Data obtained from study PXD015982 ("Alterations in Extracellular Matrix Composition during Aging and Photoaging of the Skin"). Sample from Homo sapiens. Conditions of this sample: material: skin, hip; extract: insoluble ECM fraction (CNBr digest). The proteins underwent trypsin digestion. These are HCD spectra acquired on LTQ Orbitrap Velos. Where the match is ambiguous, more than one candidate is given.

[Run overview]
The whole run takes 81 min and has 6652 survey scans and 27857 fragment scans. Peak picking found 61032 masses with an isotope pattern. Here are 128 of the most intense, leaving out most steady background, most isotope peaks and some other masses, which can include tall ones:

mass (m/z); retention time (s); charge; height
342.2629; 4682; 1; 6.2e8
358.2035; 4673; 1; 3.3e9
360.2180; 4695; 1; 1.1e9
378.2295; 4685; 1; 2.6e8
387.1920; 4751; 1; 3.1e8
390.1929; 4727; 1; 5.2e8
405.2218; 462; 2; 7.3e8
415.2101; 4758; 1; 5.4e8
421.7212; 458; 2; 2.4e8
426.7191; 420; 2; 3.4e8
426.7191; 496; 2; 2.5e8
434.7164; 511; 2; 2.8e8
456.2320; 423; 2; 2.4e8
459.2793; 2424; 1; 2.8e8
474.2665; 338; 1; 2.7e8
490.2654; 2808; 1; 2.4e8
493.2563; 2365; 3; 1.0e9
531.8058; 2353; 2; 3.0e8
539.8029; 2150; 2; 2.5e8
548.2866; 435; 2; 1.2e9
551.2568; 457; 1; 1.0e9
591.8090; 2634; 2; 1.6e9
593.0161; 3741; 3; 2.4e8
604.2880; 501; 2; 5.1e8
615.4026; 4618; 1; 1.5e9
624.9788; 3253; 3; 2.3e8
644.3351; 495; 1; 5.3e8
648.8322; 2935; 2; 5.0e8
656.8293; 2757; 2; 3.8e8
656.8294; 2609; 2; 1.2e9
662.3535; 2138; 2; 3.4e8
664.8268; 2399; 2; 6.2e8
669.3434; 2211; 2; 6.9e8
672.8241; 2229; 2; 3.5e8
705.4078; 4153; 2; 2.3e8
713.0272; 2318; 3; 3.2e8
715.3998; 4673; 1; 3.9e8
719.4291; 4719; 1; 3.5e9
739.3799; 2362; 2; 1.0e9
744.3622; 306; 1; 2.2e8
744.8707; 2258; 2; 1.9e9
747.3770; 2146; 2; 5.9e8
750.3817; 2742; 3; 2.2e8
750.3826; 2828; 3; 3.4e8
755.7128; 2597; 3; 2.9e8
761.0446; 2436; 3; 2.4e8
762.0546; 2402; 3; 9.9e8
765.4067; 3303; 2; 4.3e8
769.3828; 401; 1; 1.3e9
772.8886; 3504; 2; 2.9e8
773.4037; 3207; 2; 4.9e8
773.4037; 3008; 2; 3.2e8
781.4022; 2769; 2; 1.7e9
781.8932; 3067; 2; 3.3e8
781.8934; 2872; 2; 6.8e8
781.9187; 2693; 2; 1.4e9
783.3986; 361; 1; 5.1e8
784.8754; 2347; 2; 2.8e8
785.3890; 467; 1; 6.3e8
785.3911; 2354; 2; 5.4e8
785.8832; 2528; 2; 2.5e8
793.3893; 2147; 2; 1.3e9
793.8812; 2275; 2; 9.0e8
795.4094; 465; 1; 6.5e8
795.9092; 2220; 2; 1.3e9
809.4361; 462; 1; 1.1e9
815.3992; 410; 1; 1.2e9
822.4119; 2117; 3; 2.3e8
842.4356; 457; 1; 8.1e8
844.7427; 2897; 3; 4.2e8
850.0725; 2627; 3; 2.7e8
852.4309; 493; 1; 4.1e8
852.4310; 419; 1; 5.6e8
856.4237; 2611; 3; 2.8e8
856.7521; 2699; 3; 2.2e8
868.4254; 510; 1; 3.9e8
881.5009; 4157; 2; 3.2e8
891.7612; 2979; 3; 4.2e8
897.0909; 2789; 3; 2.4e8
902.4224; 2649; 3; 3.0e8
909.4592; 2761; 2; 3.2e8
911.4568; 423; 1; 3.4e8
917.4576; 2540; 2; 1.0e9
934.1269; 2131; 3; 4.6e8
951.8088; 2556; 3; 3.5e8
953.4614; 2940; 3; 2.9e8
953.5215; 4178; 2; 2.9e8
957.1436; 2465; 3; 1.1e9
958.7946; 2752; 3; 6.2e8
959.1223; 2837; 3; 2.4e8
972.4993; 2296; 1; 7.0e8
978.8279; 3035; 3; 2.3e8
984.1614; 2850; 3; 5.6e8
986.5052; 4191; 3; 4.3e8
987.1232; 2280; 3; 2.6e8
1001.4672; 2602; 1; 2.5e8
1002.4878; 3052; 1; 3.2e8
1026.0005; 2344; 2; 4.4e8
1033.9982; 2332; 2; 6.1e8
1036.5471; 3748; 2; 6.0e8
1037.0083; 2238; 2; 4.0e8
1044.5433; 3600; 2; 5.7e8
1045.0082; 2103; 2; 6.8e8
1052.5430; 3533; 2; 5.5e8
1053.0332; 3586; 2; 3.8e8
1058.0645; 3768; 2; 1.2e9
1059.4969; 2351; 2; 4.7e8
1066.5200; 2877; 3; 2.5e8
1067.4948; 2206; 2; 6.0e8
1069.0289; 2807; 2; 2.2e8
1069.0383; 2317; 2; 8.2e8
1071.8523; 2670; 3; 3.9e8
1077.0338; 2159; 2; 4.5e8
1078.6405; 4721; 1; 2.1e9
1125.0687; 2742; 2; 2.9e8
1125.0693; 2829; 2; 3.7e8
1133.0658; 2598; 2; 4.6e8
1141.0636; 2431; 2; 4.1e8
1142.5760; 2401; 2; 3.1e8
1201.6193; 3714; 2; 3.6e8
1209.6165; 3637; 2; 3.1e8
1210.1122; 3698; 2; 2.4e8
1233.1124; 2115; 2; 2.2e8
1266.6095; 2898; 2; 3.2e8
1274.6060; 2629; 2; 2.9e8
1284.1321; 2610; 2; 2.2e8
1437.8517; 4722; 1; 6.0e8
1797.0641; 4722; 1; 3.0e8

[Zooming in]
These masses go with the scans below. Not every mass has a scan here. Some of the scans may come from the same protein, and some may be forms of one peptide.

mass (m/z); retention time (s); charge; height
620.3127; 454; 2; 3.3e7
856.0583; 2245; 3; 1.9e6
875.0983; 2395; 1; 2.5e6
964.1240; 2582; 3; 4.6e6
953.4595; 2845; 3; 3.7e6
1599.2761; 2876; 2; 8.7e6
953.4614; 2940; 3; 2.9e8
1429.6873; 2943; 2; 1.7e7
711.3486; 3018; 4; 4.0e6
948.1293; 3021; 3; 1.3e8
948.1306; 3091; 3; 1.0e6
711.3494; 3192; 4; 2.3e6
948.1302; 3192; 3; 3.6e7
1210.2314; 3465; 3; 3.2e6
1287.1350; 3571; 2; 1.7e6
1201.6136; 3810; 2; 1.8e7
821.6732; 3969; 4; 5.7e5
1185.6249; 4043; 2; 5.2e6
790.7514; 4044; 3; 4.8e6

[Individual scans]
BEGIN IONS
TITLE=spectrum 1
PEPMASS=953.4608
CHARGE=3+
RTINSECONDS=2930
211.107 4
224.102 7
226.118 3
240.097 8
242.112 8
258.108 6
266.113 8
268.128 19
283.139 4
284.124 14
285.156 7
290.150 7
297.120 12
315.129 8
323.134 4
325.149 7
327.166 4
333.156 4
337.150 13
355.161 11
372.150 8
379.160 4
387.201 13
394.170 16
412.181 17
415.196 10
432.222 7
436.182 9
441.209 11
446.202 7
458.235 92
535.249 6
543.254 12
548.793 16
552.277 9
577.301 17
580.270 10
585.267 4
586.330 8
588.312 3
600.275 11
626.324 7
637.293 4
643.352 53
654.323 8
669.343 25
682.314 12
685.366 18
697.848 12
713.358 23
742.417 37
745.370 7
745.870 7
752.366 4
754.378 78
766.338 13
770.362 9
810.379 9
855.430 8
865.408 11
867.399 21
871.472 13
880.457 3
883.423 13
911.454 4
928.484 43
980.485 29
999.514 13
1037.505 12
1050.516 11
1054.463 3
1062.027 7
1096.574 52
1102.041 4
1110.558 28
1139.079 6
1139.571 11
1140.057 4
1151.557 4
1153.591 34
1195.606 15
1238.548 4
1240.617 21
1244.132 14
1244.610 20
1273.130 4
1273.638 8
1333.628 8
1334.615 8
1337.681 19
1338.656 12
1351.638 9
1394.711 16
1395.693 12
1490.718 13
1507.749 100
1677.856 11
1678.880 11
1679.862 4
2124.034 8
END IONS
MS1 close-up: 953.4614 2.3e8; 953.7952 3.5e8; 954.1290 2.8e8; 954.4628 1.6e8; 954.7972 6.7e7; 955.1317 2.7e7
Labelled peaks:
| m/z | ion |
|---|---|
| 458.235 | y4 |
| 586.330 | y5 |
| 643.352 | y6 |
| 742.417 | y7 |
| 871.472 | y8 |
| 928.484 | y9 |
| 999.514 | y10 |
| 1096.574 | y11 |
| 548.793 | y11^2 |
| 1153.591 | y12 |
| 577.301 | y12^2 |
| 1240.617 | y13 |
| 1337.681 | y14 |
| 669.343 | y14^2 |
| 1394.711 | y15 |
| 697.848 | y15^2 |
| 1507.749 | y16 |
| 754.378 | y16^2 |
| 1677.856 | y18 |
| 1062.027 | y22^2 |
| 1110.558 | y23^2 |
| 1139.079 | y24^2 |
| 1195.606 | y25^2 |
| 1244.132 | y26^2 |
| 315.129 | b3 |
| 372.150 | b4 |
| 1238.548 | b13 |
| 1351.638 | b14 |
| 441.209 | y4-17 |
| 285.156 | y5-17^2 |
| 626.324 | y6-17 |
| 911.454 | y9-17 |
| 1490.718 | y16-17 |
| 745.370 | y16-18^2 |
| 745.870 | y16-17^2 |
| 1102.041 | y23-17^2 |
| 297.120 | b3-18 |
| 1333.628 | b14-18 |
| 1334.615 | b14-17 |
| 211.107 | internal PP[+15.9949] |
| 224.102 | internal GPS-18 |
| 226.118 | internal GPA |
| 240.097 | internal EQ-18 |
| 242.112 | internal GPS |
| 258.108 | internal EQ |
| 266.113 | internal PGE-18 |
| 268.128 | internal GPP[+15.9949] |
| 283.139 | internal QGP |
| 284.124 | internal PGE |
| 325.149 | internal GPP[+15.9949]G |
| 333.156 | internal GFQ |
| 355.161 | internal P[+15.9949]GPS |
| 412.181 | internal EQGP |
| 415.196 | internal PP[+15.9949]GF |
| 446.202 | internal P[+15.9949]GFQ |
| 535.249 | internal PP[+15.9949]GPP[+15.9949]G |
| 543.254 | internal PP[+15.9949]GFQ |
| 585.267 | internal P[+15.9949]GPP[+15.9949]GF |
| 600.275 | internal PP[+15.9949]GFQG |
| 1139.571 | y24^2 iso1 |
Call: GEQGPP[+15.9949]GPP[+15.9949]GFQGLP[+15.9949]GPSGPAGEVGKPGER
Posterior probability: 70%

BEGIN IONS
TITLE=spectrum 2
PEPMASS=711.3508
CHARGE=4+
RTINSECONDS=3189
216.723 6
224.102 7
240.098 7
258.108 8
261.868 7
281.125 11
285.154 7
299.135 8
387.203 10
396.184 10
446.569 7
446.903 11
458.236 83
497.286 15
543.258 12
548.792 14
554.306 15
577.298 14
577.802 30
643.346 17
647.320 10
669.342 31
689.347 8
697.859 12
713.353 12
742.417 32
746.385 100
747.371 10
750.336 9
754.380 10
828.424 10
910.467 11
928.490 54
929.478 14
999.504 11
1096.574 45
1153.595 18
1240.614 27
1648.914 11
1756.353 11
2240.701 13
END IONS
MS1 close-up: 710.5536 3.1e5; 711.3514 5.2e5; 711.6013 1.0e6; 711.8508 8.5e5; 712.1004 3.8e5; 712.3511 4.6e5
Labelled peaks: no ion series assigned
Call: no reliable match

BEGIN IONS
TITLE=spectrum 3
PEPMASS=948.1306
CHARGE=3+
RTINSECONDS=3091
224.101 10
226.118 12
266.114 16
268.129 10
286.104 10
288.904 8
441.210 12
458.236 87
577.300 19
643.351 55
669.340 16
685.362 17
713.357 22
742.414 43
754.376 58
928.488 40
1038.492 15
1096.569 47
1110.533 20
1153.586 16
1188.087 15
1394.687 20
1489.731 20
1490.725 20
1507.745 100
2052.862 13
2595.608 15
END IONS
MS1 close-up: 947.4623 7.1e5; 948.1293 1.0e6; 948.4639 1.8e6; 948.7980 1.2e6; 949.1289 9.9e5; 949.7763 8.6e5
Labelled peaks:
| m/z | ion |
|---|---|
| 458.236 | y4 |
| 643.351 | y6 |
| 742.414 | y7 |
| 928.488 | y9 |
| 1096.569 | y11 |
| 1153.586 | y12 |
| 577.300 | y12^2 |
| 669.340 | y14^2 |
| 1394.687 | y15 |
| 1507.745 | y16 |
| 754.376 | y16^2 |
| 441.210 | y4-17 |
| 1489.731 | y16-18 |
| 1490.725 | y16-17 |
| 226.118 | internal GPA |
| 268.129 | internal GPP[+15.9949] |
Call: GEQGPPGPP[+15.9949]GFQGLP[+15.9949]GPSGPAGEVGKPGER
Posterior probability: 30%
Competing matches: GEQGPP[+15.9949]GPPGFQGLP[+15.9949]GPSGPAGEVGKPGER, 5%

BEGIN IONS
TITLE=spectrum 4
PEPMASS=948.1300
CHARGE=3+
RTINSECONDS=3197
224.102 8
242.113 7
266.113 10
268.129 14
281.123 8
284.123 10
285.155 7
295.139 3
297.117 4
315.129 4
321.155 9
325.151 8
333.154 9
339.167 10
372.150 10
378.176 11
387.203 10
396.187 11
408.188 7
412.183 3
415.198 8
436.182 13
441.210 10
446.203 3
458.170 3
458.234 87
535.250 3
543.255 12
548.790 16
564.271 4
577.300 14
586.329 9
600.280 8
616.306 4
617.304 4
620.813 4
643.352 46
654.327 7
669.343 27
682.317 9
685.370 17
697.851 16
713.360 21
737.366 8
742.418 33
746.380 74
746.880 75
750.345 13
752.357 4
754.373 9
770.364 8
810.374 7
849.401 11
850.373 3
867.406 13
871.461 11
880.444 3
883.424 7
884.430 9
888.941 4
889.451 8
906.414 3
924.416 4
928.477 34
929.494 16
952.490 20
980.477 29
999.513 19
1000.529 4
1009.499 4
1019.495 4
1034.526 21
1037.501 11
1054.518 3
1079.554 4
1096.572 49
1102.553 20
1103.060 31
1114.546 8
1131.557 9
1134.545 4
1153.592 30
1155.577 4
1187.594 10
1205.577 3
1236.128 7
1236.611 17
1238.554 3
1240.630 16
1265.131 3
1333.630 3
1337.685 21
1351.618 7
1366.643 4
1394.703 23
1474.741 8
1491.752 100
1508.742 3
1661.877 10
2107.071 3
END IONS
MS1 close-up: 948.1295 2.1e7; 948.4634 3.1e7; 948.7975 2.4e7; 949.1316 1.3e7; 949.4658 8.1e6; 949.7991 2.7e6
Labelled peaks:
| m/z | ion |
|---|---|
| 458.234 | y4 |
| 586.329 | y5 |
| 643.352 | y6 |
| 742.418 | y7 |
| 871.461 | y8 |
| 928.477 | y9 |
| 999.513 | y10 |
| 1096.572 | y11 |
| 548.790 | y11^2 |
| 1153.592 | y12 |
| 577.300 | y12^2 |
| 1240.630 | y13 |
| 620.813 | y13^2 |
| 1337.685 | y14 |
| 669.343 | y14^2 |
| 1394.703 | y15 |
| 697.851 | y15^2 |
| 1491.752 | y16 |
| 746.380 | y16^2 |
| 1661.877 | y18 |
| 2107.071 | y22 |
| 1102.553 | y23^2 |
| 1187.594 | y25^2 |
| 1236.128 | y26^2 |
| 315.129 | b3 |
| 372.150 | b4 |
| 1238.554 | b13 |
| 1351.618 | b14 |
| 441.210 | y4-17 |
| 285.155 | y5-17^2 |
| 1079.554 | y11-17 |
| 1474.741 | y16-17 |
| 737.366 | y16-18^2 |
| 297.117 | b3-18 |
| 1333.630 | b14-18 |
| 224.102 | internal GPS-18 |
| 242.113 | internal GPS |
| 266.113 | internal PGE-18 |
| 268.129 | internal GPP[+15.9949] |
| 284.123 | internal PGE |
| 325.151 | internal GPP[+15.9949]G |
| 333.154 | internal GFQ |
| 339.167 | internal PGPS |
| 396.187 | internal QGPP[+15.9949] |
| 412.183 | internal EQGP |
| 415.198 | internal PP[+15.9949]GF |
| 446.203 | internal P[+15.9949]GFQ |
| 535.250 | internal PP[+15.9949]GPP[+15.9949]G |
| 543.255 | internal PP[+15.9949]GFQ |
| 600.280 | internal PP[+15.9949]GFQG |
| 616.306 | internal P[+15.9949]GFQGL |
| 746.880 | y16^2 iso1 |
| 1103.060 | y23^2 iso1 |
Call: GEQGPP[+15.9949]GPP[+15.9949]GFQGLPGPSGPAGEVGKPGER
Posterior probability: 70%

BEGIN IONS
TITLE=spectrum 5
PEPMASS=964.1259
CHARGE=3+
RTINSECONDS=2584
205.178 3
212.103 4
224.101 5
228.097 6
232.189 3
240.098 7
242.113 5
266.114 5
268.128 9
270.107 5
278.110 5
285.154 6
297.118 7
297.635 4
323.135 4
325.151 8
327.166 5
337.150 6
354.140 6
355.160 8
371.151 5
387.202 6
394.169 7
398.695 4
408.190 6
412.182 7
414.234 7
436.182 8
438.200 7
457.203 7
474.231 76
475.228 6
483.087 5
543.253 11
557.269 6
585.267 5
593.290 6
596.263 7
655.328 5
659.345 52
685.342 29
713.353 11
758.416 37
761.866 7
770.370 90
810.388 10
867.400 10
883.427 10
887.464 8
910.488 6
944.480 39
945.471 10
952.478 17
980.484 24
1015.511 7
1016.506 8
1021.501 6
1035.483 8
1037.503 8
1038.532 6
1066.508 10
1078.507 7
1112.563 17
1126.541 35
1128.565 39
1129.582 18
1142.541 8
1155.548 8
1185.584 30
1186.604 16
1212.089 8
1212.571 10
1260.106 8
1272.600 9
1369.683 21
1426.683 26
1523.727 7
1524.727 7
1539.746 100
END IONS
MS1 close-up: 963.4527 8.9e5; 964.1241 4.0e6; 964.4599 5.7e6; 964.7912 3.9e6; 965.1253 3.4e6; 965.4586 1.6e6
Labelled peaks:
| m/z | ion |
|---|---|
| 474.231 | y4 |
| 659.345 | y6 |
| 758.416 | y7 |
| 887.464 | y8 |
| 944.480 | y9 |
| 1015.511 | y10 |
| 1128.565 | y11 |
| 1185.584 | y12 |
| 593.290 | y12^2 |
| 1272.600 | y13 |
| 1369.683 | y14 |
| 685.342 | y14^2 |
| 1426.683 | y15 |
| 1539.746 | y16 |
| 770.370 | y16^2 |
| 1021.501 | y21^2 |
| 1126.541 | y23^2 |
| 1260.106 | y26^2 |
| 457.203 | y4-17 |
| 761.866 | y16-17^2 |
| 297.118 | b3-18 |
| 354.140 | b4-18 |
| 224.101 | internal GPS-18 |
| 242.113 | internal GPS |
| 268.128 | internal GPP[+15.9949] |
| 325.151 | internal GPP[+15.9949]G |
| 355.160 | internal P[+15.9949]GPS |
| 412.182 | internal EQGP |
| 414.234 | internal EVGK |
| 438.200 | internal P[+15.9949]GPP[+15.9949]G |
| 543.253 | internal PP[+15.9949]GFQ |
| 585.267 | internal P[+15.9949]GPP[+15.9949]GF |
| 1016.506 | y10 iso1 |
Call: GEQGPP[+15.9949]GPP[+15.9949]GFQGLP[+15.9949]GPSGP[+15.9949]AGEVGKP[+15.9949]GER
Posterior probability: 65%

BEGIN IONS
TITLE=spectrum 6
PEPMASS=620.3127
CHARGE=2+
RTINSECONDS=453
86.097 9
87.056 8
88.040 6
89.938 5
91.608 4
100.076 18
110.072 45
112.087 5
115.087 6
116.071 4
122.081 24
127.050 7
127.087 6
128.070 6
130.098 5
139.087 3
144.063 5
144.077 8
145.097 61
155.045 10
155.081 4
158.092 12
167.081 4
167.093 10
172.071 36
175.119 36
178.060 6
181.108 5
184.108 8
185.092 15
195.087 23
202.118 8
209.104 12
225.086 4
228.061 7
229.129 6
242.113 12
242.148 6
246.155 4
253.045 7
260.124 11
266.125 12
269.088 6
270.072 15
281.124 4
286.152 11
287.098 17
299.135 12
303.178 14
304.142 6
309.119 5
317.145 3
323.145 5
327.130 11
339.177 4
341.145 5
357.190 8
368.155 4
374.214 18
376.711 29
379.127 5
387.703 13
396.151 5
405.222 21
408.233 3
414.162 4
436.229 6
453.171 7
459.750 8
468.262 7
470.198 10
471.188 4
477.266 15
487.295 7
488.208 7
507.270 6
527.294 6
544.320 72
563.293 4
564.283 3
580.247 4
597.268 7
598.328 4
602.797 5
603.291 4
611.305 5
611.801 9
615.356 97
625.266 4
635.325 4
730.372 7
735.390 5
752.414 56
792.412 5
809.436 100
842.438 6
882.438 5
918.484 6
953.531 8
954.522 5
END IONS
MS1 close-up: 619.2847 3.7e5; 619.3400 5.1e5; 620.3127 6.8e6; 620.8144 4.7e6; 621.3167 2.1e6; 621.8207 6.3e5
Labelled peaks: no ion series assigned
Call: unassigned

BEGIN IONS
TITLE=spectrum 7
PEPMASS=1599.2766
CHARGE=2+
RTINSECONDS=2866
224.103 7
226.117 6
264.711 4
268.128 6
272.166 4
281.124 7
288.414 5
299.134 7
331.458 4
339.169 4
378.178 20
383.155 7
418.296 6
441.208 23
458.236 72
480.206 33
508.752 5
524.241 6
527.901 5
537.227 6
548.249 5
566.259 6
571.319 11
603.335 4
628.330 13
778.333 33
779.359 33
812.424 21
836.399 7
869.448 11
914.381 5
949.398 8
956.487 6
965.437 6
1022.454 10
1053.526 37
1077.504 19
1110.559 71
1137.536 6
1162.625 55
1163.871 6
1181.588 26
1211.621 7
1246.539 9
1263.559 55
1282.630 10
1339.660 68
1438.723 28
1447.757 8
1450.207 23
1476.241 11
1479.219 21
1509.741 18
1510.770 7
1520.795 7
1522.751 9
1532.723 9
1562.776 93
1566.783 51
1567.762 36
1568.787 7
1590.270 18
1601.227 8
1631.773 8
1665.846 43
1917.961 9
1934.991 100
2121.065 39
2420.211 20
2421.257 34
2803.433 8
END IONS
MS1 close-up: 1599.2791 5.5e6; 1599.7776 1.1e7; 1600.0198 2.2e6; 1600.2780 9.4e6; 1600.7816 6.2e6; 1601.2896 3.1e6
Labelled peaks:
| m/z | ion |
|---|---|
| 458.236 | y4 |
| 571.319 | y5 |
| 812.424 | y8 |
| 869.448 | y9 |
| 956.487 | y10 |
| 1053.526 | y11 |
| 1110.559 | y12 |
| 1181.588 | y13 |
| 1282.630 | y14 |
| 1339.660 | y15 |
| 1438.723 | y16 |
| 1566.783 | y18 |
| 1665.846 | y19 |
| 1934.991 | y22 |
| 2121.065 | y24 |
| 2420.211 | y27 |
| 1450.207 | y32^2 |
| 299.134 | b4 |
| 566.259 | b7 |
| 778.333 | b9 |
| 949.398 | b11 |
| 1077.504 | b12 |
| 1263.559 | b14 |
| 1631.773 | b18 |
| 441.208 | y4-17 |
| 1917.961 | y22-17 |
| 224.103 | b3-18 |
| 281.124 | b4-18 |
| 378.178 | b5-18 |
| 548.249 | b7-18 |
| 1246.539 | b14-17 |
| 1590.270 | prec-18^2 |
| 226.117 | internal AGP |
| 268.128 | internal GPP[+15.9949] |
| 383.155 | internal P[+15.9949]GPD |
| 480.206 | internal PP[+15.9949]GPD |
| 537.227 | internal PP[+15.9949]GPDG |
Call: GPSGPP[+15.9949]GPDGNKGEP[+15.9949]GVVGAVGTAGPSGPSGLPGER
Posterior probability: 75%

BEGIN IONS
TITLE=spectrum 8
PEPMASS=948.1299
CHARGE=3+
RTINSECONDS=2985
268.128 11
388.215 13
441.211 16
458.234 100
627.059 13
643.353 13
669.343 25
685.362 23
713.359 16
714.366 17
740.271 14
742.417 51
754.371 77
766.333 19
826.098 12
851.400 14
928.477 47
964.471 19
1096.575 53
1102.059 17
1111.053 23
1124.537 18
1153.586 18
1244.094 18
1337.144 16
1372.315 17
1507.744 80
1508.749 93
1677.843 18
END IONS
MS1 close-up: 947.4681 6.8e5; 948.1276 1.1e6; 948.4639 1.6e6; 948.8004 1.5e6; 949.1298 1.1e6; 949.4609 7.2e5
Labelled peaks:
| m/z | ion |
|---|---|
| 458.234 | y4 |
| 643.353 | y6 |
| 742.417 | y7 |
| 928.477 | y9 |
| 1096.575 | y11 |
| 1153.586 | y12 |
| 669.343 | y14^2 |
| 1507.744 | y16 |
| 754.371 | y16^2 |
| 1677.843 | y18 |
| 441.211 | y4-17 |
| 1102.059 | y23-17^2 |
| 268.128 | internal GPP[+15.9949] |
| 1508.749 | y16 iso1 |
Call: GEQGPPGPP[+15.9949]GFQGLP[+15.9949]GPSGPAGEVGKPGER
Posterior probability: 20%
Competing matches: GEQGPP[+15.9949]GPPGFQGLP[+15.9949]GPSGPAGEVGKPGER, 15%

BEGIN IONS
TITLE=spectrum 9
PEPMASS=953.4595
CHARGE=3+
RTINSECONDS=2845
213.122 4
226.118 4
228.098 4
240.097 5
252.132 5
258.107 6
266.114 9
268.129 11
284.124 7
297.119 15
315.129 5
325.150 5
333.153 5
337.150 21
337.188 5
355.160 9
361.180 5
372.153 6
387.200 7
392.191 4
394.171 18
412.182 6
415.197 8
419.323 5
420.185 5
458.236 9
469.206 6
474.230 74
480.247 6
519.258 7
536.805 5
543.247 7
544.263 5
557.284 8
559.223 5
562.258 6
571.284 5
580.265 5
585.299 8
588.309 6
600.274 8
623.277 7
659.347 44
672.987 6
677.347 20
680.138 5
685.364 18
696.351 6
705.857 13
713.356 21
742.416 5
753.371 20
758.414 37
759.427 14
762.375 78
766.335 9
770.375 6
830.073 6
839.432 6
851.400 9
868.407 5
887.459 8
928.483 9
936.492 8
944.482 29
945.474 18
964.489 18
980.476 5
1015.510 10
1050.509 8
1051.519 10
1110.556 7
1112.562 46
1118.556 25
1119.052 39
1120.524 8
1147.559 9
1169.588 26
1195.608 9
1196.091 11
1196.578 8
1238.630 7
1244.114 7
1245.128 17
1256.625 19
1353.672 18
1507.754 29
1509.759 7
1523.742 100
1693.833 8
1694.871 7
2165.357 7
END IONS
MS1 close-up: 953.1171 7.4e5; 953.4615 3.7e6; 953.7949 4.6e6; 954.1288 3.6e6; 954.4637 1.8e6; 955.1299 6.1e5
Labelled peaks:
| m/z | ion |
|---|---|
| 361.180 | y3 |
| 474.230 | y4 |
| 659.347 | y6 |
| 758.414 | y7 |
| 887.459 | y8 |
| 944.482 | y9 |
| 1015.510 | y10 |
| 1112.562 | y11 |
| 1169.588 | y12 |
| 585.299 | y12^2 |
| 1256.625 | y13 |
| 1353.672 | y14 |
| 677.347 | y14^2 |
| 705.857 | y15^2 |
| 1523.742 | y16 |
| 762.375 | y16^2 |
| 1693.833 | y18 |
| 1118.556 | y23^2 |
| 1195.608 | y25^2 |
| 1244.114 | y26^2 |
| 315.129 | b3 |
| 372.153 | b4 |
| 469.206 | b5 |
| 623.277 | b7 |
| 1238.630 | y13-18 |
| 753.371 | y16-18^2 |
| 297.119 | b3-18 |
| 226.118 | internal GPA |
| 240.097 | internal EQ-18 |
| 252.132 | internal GPP |
| 258.107 | internal EQ |
| 268.129 | internal GPP[+15.9949] |
| 325.150 | internal GPP[+15.9949]G |
| 333.153 | internal GFQ |
| 355.160 | internal P[+15.9949]GPS |
| 412.182 | internal EQGP |
| 415.197 | internal PP[+15.9949]GF |
| 519.258 | internal PPGPP[+15.9949]G |
| 600.274 | internal PP[+15.9949]GFQG |
| 1119.052 | y23^2 iso1 |
Call: GEQGPPGPP[+15.9949]GFQGLP[+15.9949]GPSGPAGEVGKP[+15.9949]GER
Posterior probability: 65%

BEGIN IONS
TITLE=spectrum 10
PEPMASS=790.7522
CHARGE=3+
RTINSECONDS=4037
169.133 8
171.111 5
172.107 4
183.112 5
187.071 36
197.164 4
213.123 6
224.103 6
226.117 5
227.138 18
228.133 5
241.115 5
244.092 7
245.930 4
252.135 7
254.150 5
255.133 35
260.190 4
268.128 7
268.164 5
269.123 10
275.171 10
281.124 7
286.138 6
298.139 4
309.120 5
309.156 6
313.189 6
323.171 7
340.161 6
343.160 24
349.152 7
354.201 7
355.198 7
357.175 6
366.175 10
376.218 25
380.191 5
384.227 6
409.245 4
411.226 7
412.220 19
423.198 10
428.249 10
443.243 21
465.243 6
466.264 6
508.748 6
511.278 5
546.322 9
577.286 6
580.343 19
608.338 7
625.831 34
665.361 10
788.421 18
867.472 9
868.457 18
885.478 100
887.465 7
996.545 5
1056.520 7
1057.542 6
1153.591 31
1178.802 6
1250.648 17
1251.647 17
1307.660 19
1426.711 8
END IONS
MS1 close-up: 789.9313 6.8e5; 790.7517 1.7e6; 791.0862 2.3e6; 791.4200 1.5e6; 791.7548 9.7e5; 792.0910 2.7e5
Labelled peaks:
| m/z | ion |
|---|---|
| 275.171 | y3 |
| 376.218 | y4 |
| 546.322 | y6 |
| 788.421 | y9 |
| 885.478 | y10 |
| 443.243 | y10^2 |
| 1153.591 | y13 |
| 1250.648 | y14 |
| 625.831 | y14^2 |
| 1307.660 | y15 |
| 187.071 | b2 |
| 286.138 | b3 |
| 343.160 | b4 |
| 868.457 | y10-17 |
| 268.128 | b3-18 |
| 171.111 | internal GL |
| 226.117 | internal PGA |
| 252.135 | internal GPP |
| 254.150 | internal GPV |
| 268.164 | internal GLP |
| 269.123 | internal PGN |
| 309.156 | internal GPPG |
| 340.161 | internal NPGA |
| 355.198 | internal PGLS |
| 366.175 | internal PPGN |
| 412.220 | internal PGLSG |
| 423.198 | internal PGNPG |
| 1251.647 | y14 iso1 |
Call: GEVGLPGLSGPVGPPGNPGANGLTGAK
Posterior probability: 90%

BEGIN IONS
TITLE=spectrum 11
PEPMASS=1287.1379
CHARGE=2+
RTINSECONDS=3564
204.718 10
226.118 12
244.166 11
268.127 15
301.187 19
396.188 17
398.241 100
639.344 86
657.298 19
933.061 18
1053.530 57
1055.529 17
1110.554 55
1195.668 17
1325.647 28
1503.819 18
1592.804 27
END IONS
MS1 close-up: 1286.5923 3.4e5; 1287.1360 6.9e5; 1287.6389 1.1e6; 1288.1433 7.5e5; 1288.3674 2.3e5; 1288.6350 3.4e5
Labelled peaks:
| m/z | ion |
|---|---|
| 244.166 | y2 |
| 301.187 | y3 |
| 398.241 | y4 |
| 639.344 | y7 |
| 1053.530 | y11 |
| 1110.554 | y12 |
| 1325.647 | y15 |
| 1592.804 | y18 |
| 226.118 | internal GPA |
| 268.127 | internal GPP[+15.9949] |
| 396.188 | internal P[+15.9949]GAPG |
Call: GSDGSVGPVGPAGPIGSAGPP[+15.9949]GFP[+15.9949]GAPGPK
Posterior probability: 35%

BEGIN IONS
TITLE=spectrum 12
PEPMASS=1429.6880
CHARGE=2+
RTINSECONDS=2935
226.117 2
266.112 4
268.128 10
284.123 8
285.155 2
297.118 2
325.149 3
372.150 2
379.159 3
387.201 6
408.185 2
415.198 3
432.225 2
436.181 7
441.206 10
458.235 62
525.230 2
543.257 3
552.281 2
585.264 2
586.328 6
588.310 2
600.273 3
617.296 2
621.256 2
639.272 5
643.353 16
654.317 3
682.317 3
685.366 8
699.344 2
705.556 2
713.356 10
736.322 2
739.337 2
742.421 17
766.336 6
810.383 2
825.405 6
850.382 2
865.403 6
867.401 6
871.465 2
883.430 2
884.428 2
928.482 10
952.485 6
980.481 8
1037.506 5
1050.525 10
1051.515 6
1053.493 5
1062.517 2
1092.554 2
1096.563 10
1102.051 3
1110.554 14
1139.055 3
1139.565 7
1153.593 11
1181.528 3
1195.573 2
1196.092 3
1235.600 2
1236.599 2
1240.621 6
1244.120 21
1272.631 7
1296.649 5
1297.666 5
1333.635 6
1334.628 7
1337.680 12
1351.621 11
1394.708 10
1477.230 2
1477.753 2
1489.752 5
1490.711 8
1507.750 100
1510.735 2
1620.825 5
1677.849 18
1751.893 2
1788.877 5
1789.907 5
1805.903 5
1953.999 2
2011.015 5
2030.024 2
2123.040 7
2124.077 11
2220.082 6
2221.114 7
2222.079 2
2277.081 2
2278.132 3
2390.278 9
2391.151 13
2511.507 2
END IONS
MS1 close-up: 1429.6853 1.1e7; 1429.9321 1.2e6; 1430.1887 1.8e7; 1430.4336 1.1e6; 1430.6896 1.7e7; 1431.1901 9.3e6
Labelled peaks:
| m/z | ion |
|---|---|
| 458.235 | y4 |
| 586.328 | y5 |
| 643.353 | y6 |
| 742.421 | y7 |
| 871.465 | y8 |
| 928.482 | y9 |
| 1096.563 | y11 |
| 1153.593 | y12 |
| 1240.621 | y13 |
| 1337.680 | y14 |
| 1394.708 | y15 |
| 1507.750 | y16 |
| 1620.825 | y17 |
| 1677.849 | y18 |
| 1805.903 | y19 |
| 2123.040 | y22 |
| 2220.082 | y23 |
| 1110.554 | y23^2 |
| 2277.081 | y24 |
| 1139.055 | y24^2 |
| 1195.573 | y25^2 |
| 1244.120 | y26^2 |
| 1272.631 | y27^2 |
| 372.150 | b4 |
| 639.272 | b7 |
| 736.322 | b8 |
| 1181.528 | b12 |
| 1351.621 | b14 |
| 441.206 | y4-17 |
| 1489.752 | y16-18 |
| 1490.711 | y16-17 |
| 1788.877 | y19-17 |
| 1102.051 | y23-17^2 |
| 1235.600 | y26-17^2 |
| 297.118 | b3-18 |
| 621.256 | b7-18 |
| 1333.635 | b14-18 |
| 226.117 | internal GPA |
| 266.112 | internal PGE-18 |
| 268.128 | internal GPP[+15.9949] |
| 284.123 | internal PGE |
| 325.149 | internal GPP[+15.9949]G |
| 415.198 | internal PP[+15.9949]GF |
| 543.257 | internal PP[+15.9949]GFQ |
| 585.264 | internal P[+15.9949]GPP[+15.9949]GF |
| 600.273 | internal PP[+15.9949]GFQG |
| 1139.565 | y24^2 iso1 |
| 1334.628 | b14-18 iso1 |
Call: GEQGPP[+15.9949]GPP[+15.9949]GFQGLP[+15.9949]GPSGPAGEVGKPGER
Posterior probability: 70%

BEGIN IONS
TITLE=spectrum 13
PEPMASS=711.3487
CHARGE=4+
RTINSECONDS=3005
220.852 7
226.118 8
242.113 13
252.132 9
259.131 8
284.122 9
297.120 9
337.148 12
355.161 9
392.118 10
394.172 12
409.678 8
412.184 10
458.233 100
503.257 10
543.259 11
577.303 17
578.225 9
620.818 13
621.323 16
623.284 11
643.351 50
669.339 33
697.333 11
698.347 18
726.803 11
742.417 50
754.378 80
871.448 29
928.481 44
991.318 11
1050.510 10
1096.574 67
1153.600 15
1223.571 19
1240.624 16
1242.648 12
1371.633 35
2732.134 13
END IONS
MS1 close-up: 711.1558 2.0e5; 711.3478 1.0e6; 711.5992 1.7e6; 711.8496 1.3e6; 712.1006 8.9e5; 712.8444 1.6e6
Labelled peaks:
| m/z | ion |
|---|---|
| 458.233 | y4 |
| 643.351 | y6 |
| 742.417 | y7 |
| 871.448 | y8 |
| 928.481 | y9 |
| 1096.574 | y11 |
| 1153.600 | y12 |
| 577.303 | y12^2 |
| 1240.624 | y13 |
| 620.818 | y13^2 |
| 669.339 | y14^2 |
| 754.378 | y16^2 |
| 503.257 | y16^3 |
| 623.284 | b7 |
| 297.120 | b3-18 |
| 226.118 | internal GPA |
| 242.113 | internal GPS |
| 252.132 | internal GPP |
| 284.122 | internal PGE |
| 355.161 | internal P[+15.9949]GPS |
| 412.184 | internal EQGP |
| 543.259 | internal PP[+15.9949]GFQ |
| 621.323 | y13^2 iso1 |
Call: GEQGPPGPP[+15.9949]GFQGLP[+15.9949]GPSGPAGEVGKPGER
Posterior probability: 25%
Competing matches: GEQGPP[+15.9949]GPPGFQGLP[+15.9949]GPSGPAGEVGKPGER, 10%

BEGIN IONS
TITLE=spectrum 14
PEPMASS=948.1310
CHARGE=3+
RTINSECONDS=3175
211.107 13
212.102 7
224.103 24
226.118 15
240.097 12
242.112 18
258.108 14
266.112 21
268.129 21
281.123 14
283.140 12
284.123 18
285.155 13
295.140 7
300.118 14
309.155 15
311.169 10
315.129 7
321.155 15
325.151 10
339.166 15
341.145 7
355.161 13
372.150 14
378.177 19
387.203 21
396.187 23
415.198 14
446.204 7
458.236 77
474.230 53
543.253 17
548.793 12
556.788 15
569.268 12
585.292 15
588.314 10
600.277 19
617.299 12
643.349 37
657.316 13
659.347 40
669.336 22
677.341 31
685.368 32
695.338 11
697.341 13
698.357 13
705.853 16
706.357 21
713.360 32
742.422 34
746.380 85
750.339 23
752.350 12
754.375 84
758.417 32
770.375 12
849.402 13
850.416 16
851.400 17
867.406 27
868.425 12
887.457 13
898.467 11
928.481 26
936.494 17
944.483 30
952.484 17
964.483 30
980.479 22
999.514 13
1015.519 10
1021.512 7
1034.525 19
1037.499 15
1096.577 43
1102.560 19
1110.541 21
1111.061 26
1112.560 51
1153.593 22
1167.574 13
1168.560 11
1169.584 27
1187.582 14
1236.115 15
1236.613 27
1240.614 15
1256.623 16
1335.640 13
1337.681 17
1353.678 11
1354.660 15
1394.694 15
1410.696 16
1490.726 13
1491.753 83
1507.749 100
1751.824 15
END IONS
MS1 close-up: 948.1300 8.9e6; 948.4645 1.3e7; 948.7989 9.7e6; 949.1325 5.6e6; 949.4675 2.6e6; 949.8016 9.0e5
Labelled peaks:
| m/z | ion |
|---|---|
| 474.230 | y4 |
| 659.347 | y6 |
| 758.417 | y7 |
| 887.457 | y8 |
| 944.483 | y9 |
| 1015.519 | y10 |
| 1112.560 | y11 |
| 556.788 | y11^2 |
| 1169.584 | y12 |
| 585.292 | y12^2 |
| 1256.623 | y13 |
| 1353.678 | y14 |
| 677.341 | y14^2 |
| 1410.696 | y15 |
| 705.853 | y15^2 |
| 1507.749 | y16 |
| 754.375 | y16^2 |
| 1102.560 | y23^2 |
| 1187.582 | y25^2 |
| 1236.115 | y26^2 |
| 315.129 | b3 |
| 372.150 | b4 |
| 1335.640 | b14 |
| 697.341 | y15-17^2 |
| 1490.726 | y16-17 |
| 224.103 | internal GPS-18 |
| 226.118 | internal GPA |
| 240.097 | internal AGE-18 |
| 242.112 | internal GPS |
| 258.108 | internal AGE |
| 268.129 | internal GPP[+15.9949] |
| 283.140 | internal QGP |
| 300.118 | internal P[+15.9949]GE |
| 309.155 | internal GPPG |
| 325.151 | internal GPP[+15.9949]G |
| 339.166 | internal PGPS |
| 355.161 | internal PAGE |
| 396.187 | internal QGPP[+15.9949] |
| 569.268 | internal P[+15.9949]GPPGF |
| 706.357 | y15^2 iso1 |
| 1236.613 | y26^2 iso1 |
Call: GEQGPP[+15.9949]GPPGFQGLPGPSGPAGEVGKP[+15.9949]GER
Posterior probability: 50%
Competing matches: GEQGPPGPP[+15.9949]GFQGLPGPSGPAGEVGKP[+15.9949]GER, 20%

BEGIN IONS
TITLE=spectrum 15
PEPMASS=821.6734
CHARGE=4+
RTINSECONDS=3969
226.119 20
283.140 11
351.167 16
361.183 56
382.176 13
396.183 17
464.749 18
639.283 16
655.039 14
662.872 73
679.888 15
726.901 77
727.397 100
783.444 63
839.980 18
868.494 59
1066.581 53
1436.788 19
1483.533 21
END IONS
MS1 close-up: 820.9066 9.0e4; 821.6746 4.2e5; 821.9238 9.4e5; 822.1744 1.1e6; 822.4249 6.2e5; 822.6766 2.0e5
Labelled peaks:
| m/z | ion |
|---|---|
| 361.183 | y3 |
| 464.749 | y9^2 |
| 662.872 | y13^2 |
| 726.901 | y15^2 |
| 783.444 | y16^2 |
| 839.980 | y17^2 |
| 868.494 | y18^2 |
| 639.283 | b8-18 |
| 226.119 | internal PQ |
| 283.140 | internal GPQ |
| 727.397 | y15^2 iso1 |
Call: GPSGEAGTAGPP[+15.9949]GTP[+15.9949]GPQGLLGAP[+15.9949]GILGLPGSRGER
Posterior probability: 25%

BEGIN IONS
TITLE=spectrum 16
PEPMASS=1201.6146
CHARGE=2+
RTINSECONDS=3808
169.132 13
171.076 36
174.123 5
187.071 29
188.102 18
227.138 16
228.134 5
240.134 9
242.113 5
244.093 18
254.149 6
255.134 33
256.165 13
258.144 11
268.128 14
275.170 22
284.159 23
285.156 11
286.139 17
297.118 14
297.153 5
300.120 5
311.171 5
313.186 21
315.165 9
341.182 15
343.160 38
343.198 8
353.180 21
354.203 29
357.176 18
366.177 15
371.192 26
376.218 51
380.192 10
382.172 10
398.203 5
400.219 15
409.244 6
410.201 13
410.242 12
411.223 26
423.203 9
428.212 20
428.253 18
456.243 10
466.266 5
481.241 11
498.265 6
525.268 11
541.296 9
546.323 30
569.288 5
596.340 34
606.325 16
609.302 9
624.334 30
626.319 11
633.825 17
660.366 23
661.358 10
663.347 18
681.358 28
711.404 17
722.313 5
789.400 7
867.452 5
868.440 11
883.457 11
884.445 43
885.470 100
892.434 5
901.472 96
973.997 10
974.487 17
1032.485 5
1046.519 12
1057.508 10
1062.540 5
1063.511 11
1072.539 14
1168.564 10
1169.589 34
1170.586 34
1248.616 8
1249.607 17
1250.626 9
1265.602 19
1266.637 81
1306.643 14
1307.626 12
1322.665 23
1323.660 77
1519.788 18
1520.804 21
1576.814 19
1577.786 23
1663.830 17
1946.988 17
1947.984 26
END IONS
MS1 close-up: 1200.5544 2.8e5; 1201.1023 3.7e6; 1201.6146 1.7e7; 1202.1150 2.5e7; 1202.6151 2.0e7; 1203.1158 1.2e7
Against scan 10, this peptide measures about 31.98 Da heavier. The peaks in common include scan 10's b2, b3, b4, y3, y4 and y6.
Labelled peaks:
| m/z | ion |
|---|---|
| 275.170 | y3 |
| 376.218 | y4 |
| 546.323 | y6 |
| 660.366 | y7 |
| 901.472 | y10 |
| 1072.539 | y12 |
| 1169.589 | y13 |
| 1266.637 | y14 |
| 633.825 | y14^2 |
| 1323.660 | y15 |
| 1519.788 | y17 |
| 1576.814 | y18 |
| 1663.830 | y19 |
| 1946.988 | y22 |
| 973.997 | y22^2 |
| 187.071 | b2 |
| 286.139 | b3 |
| 343.160 | b4 |
| 456.243 | b5 |
| 569.288 | b6 |
| 626.319 | b7 |
| 883.457 | b10 |
| 884.445 | y10-17 |
| 1249.607 | y14-17 |
| 1306.643 | y15-17 |
| 268.128 | b3-18 |
| 258.144 | a3 |
| 315.165 | a4 |
| 428.253 | a5 |
| 541.296 | a6 |
| 171.076 | internal P[+15.9949]G |
| 227.138 | internal LP[+15.9949] |
| 242.113 | internal SGP |
| 254.149 | internal GPV |
| 284.159 | internal GLP[+15.9949] |
| 285.156 | internal NGL |
| 311.171 | internal GPVG |
| 341.182 | internal GLP[+15.9949]G |
| 343.198 | internal LTGA |
| 366.177 | internal PPGN |
| 371.192 | internal P[+15.9949]GLS |
| 382.172 | internal PGNP[+15.9949] |
| 428.212 | internal P[+15.9949]GLSG |
| 525.268 | internal P[+15.9949]GLSGP |
| 1170.586 | y13 iso1 |
| 1520.804 | y17 iso1 |
| 1947.984 | y22 iso1 |
Call: GEVGLP[+15.9949]GLSGPVGPPGNP[+15.9949]GANGLTGAK
Posterior probability: 60%
Competing matches: GEVGLP[+15.9949]GLSGPVGPP[+15.9949]GNPGANGLTGAK, 10%

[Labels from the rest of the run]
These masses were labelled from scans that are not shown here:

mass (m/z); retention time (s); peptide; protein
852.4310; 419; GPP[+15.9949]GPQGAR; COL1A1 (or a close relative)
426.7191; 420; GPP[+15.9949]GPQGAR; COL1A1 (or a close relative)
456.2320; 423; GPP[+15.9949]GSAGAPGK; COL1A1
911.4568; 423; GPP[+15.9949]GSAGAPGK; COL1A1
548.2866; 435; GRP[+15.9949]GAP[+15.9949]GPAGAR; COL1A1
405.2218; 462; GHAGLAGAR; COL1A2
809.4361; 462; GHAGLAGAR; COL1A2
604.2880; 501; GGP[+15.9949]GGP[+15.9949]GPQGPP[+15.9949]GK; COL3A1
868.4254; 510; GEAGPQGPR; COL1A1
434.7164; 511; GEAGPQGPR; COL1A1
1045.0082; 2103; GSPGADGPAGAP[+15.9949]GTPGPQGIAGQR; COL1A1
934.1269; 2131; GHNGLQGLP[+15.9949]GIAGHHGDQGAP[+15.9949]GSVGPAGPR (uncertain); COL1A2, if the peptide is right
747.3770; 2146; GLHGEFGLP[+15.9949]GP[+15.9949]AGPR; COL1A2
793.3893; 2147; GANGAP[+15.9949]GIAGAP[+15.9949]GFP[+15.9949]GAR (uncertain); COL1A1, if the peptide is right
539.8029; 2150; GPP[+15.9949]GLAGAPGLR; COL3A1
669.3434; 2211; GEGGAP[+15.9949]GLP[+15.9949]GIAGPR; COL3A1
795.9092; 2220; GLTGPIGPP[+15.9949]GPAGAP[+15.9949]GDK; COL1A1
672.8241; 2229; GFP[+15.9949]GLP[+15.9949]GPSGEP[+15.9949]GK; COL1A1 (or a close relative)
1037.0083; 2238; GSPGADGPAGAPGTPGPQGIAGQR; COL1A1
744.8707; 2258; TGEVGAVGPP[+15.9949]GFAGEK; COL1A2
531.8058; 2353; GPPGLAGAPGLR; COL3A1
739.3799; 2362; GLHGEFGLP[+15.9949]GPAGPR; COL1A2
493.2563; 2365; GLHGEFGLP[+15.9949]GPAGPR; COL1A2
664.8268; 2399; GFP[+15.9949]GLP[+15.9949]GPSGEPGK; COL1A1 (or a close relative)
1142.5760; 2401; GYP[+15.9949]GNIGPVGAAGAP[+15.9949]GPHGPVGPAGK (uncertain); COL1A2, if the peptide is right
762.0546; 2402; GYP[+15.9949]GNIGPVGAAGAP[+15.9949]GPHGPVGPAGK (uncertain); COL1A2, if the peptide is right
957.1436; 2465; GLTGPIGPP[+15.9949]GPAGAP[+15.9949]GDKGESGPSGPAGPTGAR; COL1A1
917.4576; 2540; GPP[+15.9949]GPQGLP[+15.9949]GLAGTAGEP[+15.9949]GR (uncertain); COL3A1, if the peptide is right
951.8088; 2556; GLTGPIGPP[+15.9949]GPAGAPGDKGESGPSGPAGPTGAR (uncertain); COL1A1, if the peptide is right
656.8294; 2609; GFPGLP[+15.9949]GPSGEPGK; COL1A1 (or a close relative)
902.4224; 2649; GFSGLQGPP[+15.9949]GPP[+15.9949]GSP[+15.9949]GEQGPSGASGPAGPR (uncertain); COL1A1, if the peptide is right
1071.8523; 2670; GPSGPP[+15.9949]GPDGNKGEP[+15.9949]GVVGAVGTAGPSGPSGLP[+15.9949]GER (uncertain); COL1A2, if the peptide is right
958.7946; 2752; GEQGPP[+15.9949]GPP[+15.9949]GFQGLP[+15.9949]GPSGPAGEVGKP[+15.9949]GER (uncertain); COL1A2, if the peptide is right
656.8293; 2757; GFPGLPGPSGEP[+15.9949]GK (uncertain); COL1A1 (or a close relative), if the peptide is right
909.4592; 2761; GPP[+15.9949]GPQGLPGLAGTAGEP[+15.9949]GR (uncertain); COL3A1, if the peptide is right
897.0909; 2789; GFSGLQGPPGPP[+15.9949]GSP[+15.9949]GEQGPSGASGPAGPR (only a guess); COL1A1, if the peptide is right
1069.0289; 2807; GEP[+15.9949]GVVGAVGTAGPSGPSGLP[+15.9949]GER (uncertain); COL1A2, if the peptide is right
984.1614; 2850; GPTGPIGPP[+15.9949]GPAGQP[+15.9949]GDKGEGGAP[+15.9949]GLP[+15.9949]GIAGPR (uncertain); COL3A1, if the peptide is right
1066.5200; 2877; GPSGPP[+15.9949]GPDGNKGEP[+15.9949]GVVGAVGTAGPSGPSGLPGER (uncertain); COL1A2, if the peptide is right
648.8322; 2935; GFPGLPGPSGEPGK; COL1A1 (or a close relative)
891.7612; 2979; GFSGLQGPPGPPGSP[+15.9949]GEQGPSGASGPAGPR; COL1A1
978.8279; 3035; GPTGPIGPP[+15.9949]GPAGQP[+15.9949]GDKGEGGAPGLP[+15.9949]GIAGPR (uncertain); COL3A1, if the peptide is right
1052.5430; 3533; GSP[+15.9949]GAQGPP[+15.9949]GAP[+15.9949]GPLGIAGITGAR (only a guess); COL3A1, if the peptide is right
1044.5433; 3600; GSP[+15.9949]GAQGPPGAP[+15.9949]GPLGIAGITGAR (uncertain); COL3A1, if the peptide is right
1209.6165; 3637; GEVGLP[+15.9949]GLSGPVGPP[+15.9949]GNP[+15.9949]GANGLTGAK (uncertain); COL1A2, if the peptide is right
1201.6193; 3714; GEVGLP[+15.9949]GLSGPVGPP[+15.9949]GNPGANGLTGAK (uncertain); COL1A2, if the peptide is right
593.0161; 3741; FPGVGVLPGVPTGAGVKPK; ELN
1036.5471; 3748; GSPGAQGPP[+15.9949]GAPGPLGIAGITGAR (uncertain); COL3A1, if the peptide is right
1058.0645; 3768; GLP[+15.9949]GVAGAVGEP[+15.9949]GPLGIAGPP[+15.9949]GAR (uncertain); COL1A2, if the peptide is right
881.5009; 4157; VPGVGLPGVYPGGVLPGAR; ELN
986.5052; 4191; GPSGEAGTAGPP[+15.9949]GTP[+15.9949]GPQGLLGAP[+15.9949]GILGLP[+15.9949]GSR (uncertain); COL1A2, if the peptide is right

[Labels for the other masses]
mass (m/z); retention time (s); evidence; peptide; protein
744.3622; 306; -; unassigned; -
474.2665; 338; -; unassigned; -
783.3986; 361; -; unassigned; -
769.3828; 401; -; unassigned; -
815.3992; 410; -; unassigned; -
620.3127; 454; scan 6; unassigned; -
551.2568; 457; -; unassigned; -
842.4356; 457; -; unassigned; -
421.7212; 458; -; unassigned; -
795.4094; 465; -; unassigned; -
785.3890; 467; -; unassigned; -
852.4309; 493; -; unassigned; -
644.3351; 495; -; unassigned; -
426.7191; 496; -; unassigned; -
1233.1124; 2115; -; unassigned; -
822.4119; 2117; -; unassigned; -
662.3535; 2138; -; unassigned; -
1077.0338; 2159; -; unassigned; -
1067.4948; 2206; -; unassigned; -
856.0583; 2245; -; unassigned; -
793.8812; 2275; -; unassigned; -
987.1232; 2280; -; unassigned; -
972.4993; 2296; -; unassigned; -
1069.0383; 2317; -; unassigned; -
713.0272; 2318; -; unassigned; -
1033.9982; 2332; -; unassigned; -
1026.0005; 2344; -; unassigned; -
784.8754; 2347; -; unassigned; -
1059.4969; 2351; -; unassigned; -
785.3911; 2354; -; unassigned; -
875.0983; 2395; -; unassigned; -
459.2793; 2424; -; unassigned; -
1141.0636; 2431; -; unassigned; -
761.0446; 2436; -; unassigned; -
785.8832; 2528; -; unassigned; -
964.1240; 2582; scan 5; GEQGPP[+15.9949]GPP[+15.9949]GFQGLP[+15.9949]GPSGP[+15.9949]AGEVGKP[+15.9949]GER (uncertain); COL1A2, if the peptide is right
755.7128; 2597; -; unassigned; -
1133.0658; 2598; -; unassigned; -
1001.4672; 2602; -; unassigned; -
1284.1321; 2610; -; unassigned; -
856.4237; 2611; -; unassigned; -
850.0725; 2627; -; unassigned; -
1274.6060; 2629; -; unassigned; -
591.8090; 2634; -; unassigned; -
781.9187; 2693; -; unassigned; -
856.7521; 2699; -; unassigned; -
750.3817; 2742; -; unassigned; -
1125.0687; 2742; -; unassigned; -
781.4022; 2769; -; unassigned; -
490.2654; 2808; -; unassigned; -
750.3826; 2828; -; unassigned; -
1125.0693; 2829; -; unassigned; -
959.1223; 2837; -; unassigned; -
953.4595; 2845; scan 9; GEQGPPGPP[+15.9949]GFQGLP[+15.9949]GPSGPAGEVGKP[+15.9949]GER (uncertain); COL1A2, if the peptide is right
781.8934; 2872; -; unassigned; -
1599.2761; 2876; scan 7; GPSGPP[+15.9949]GPDGNKGEP[+15.9949]GVVGAVGTAGPSGPSGLPGER (uncertain); COL1A2, if the peptide is right
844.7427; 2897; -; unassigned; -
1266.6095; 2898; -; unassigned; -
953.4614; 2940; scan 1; GEQGPP[+15.9949]GPP[+15.9949]GFQGLP[+15.9949]GPSGPAGEVGKPGER (uncertain); COL1A2, if the peptide is right
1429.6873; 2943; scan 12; GEQGPP[+15.9949]GPP[+15.9949]GFQGLP[+15.9949]GPSGPAGEVGKPGER (uncertain); COL1A2, if the peptide is right
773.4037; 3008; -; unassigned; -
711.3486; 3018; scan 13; GEQGPPGPP[+15.9949]GFQGLP[+15.9949]GPSGPAGEVGKPGER (only a guess); COL1A2, if the peptide is right
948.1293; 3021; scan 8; GEQGPPGPP[+15.9949]GFQGLP[+15.9949]GPSGPAGEVGKPGER (only a guess); COL1A2, if the peptide is right
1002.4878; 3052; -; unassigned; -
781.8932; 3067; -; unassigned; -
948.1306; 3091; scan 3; GEQGPPGPP[+15.9949]GFQGLP[+15.9949]GPSGPAGEVGKPGER (only a guess); COL1A2, if the peptide is right
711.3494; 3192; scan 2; unassigned; -
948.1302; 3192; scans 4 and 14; GEQGPP[+15.9949]GPP[+15.9949]GFQGLPGPSGPAGEVGKPGER (uncertain); COL1A2, if the peptide is right
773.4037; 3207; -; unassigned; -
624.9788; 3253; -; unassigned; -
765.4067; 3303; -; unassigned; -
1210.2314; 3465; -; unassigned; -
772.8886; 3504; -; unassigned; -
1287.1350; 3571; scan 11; GSDGSVGPVGPAGPIGSAGPP[+15.9949]GFP[+15.9949]GAPGPK (only a guess); COL1A2, if the peptide is right
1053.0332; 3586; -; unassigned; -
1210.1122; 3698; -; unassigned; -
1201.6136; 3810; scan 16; GEVGLP[+15.9949]GLSGPVGPPGNP[+15.9949]GANGLTGAK (uncertain); COL1A2, if the peptide is right
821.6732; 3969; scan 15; GPSGEAGTAGPP[+15.9949]GTP[+15.9949]GPQGLLGAP[+15.9949]GILGLPGSRGER (only a guess); COL1A2, if the peptide is right
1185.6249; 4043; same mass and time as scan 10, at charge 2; GEVGLPGLSGPVGPPGNPGANGLTGAK; COL1A2
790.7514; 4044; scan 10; GEVGLPGLSGPVGPPGNPGANGLTGAK; COL1A2
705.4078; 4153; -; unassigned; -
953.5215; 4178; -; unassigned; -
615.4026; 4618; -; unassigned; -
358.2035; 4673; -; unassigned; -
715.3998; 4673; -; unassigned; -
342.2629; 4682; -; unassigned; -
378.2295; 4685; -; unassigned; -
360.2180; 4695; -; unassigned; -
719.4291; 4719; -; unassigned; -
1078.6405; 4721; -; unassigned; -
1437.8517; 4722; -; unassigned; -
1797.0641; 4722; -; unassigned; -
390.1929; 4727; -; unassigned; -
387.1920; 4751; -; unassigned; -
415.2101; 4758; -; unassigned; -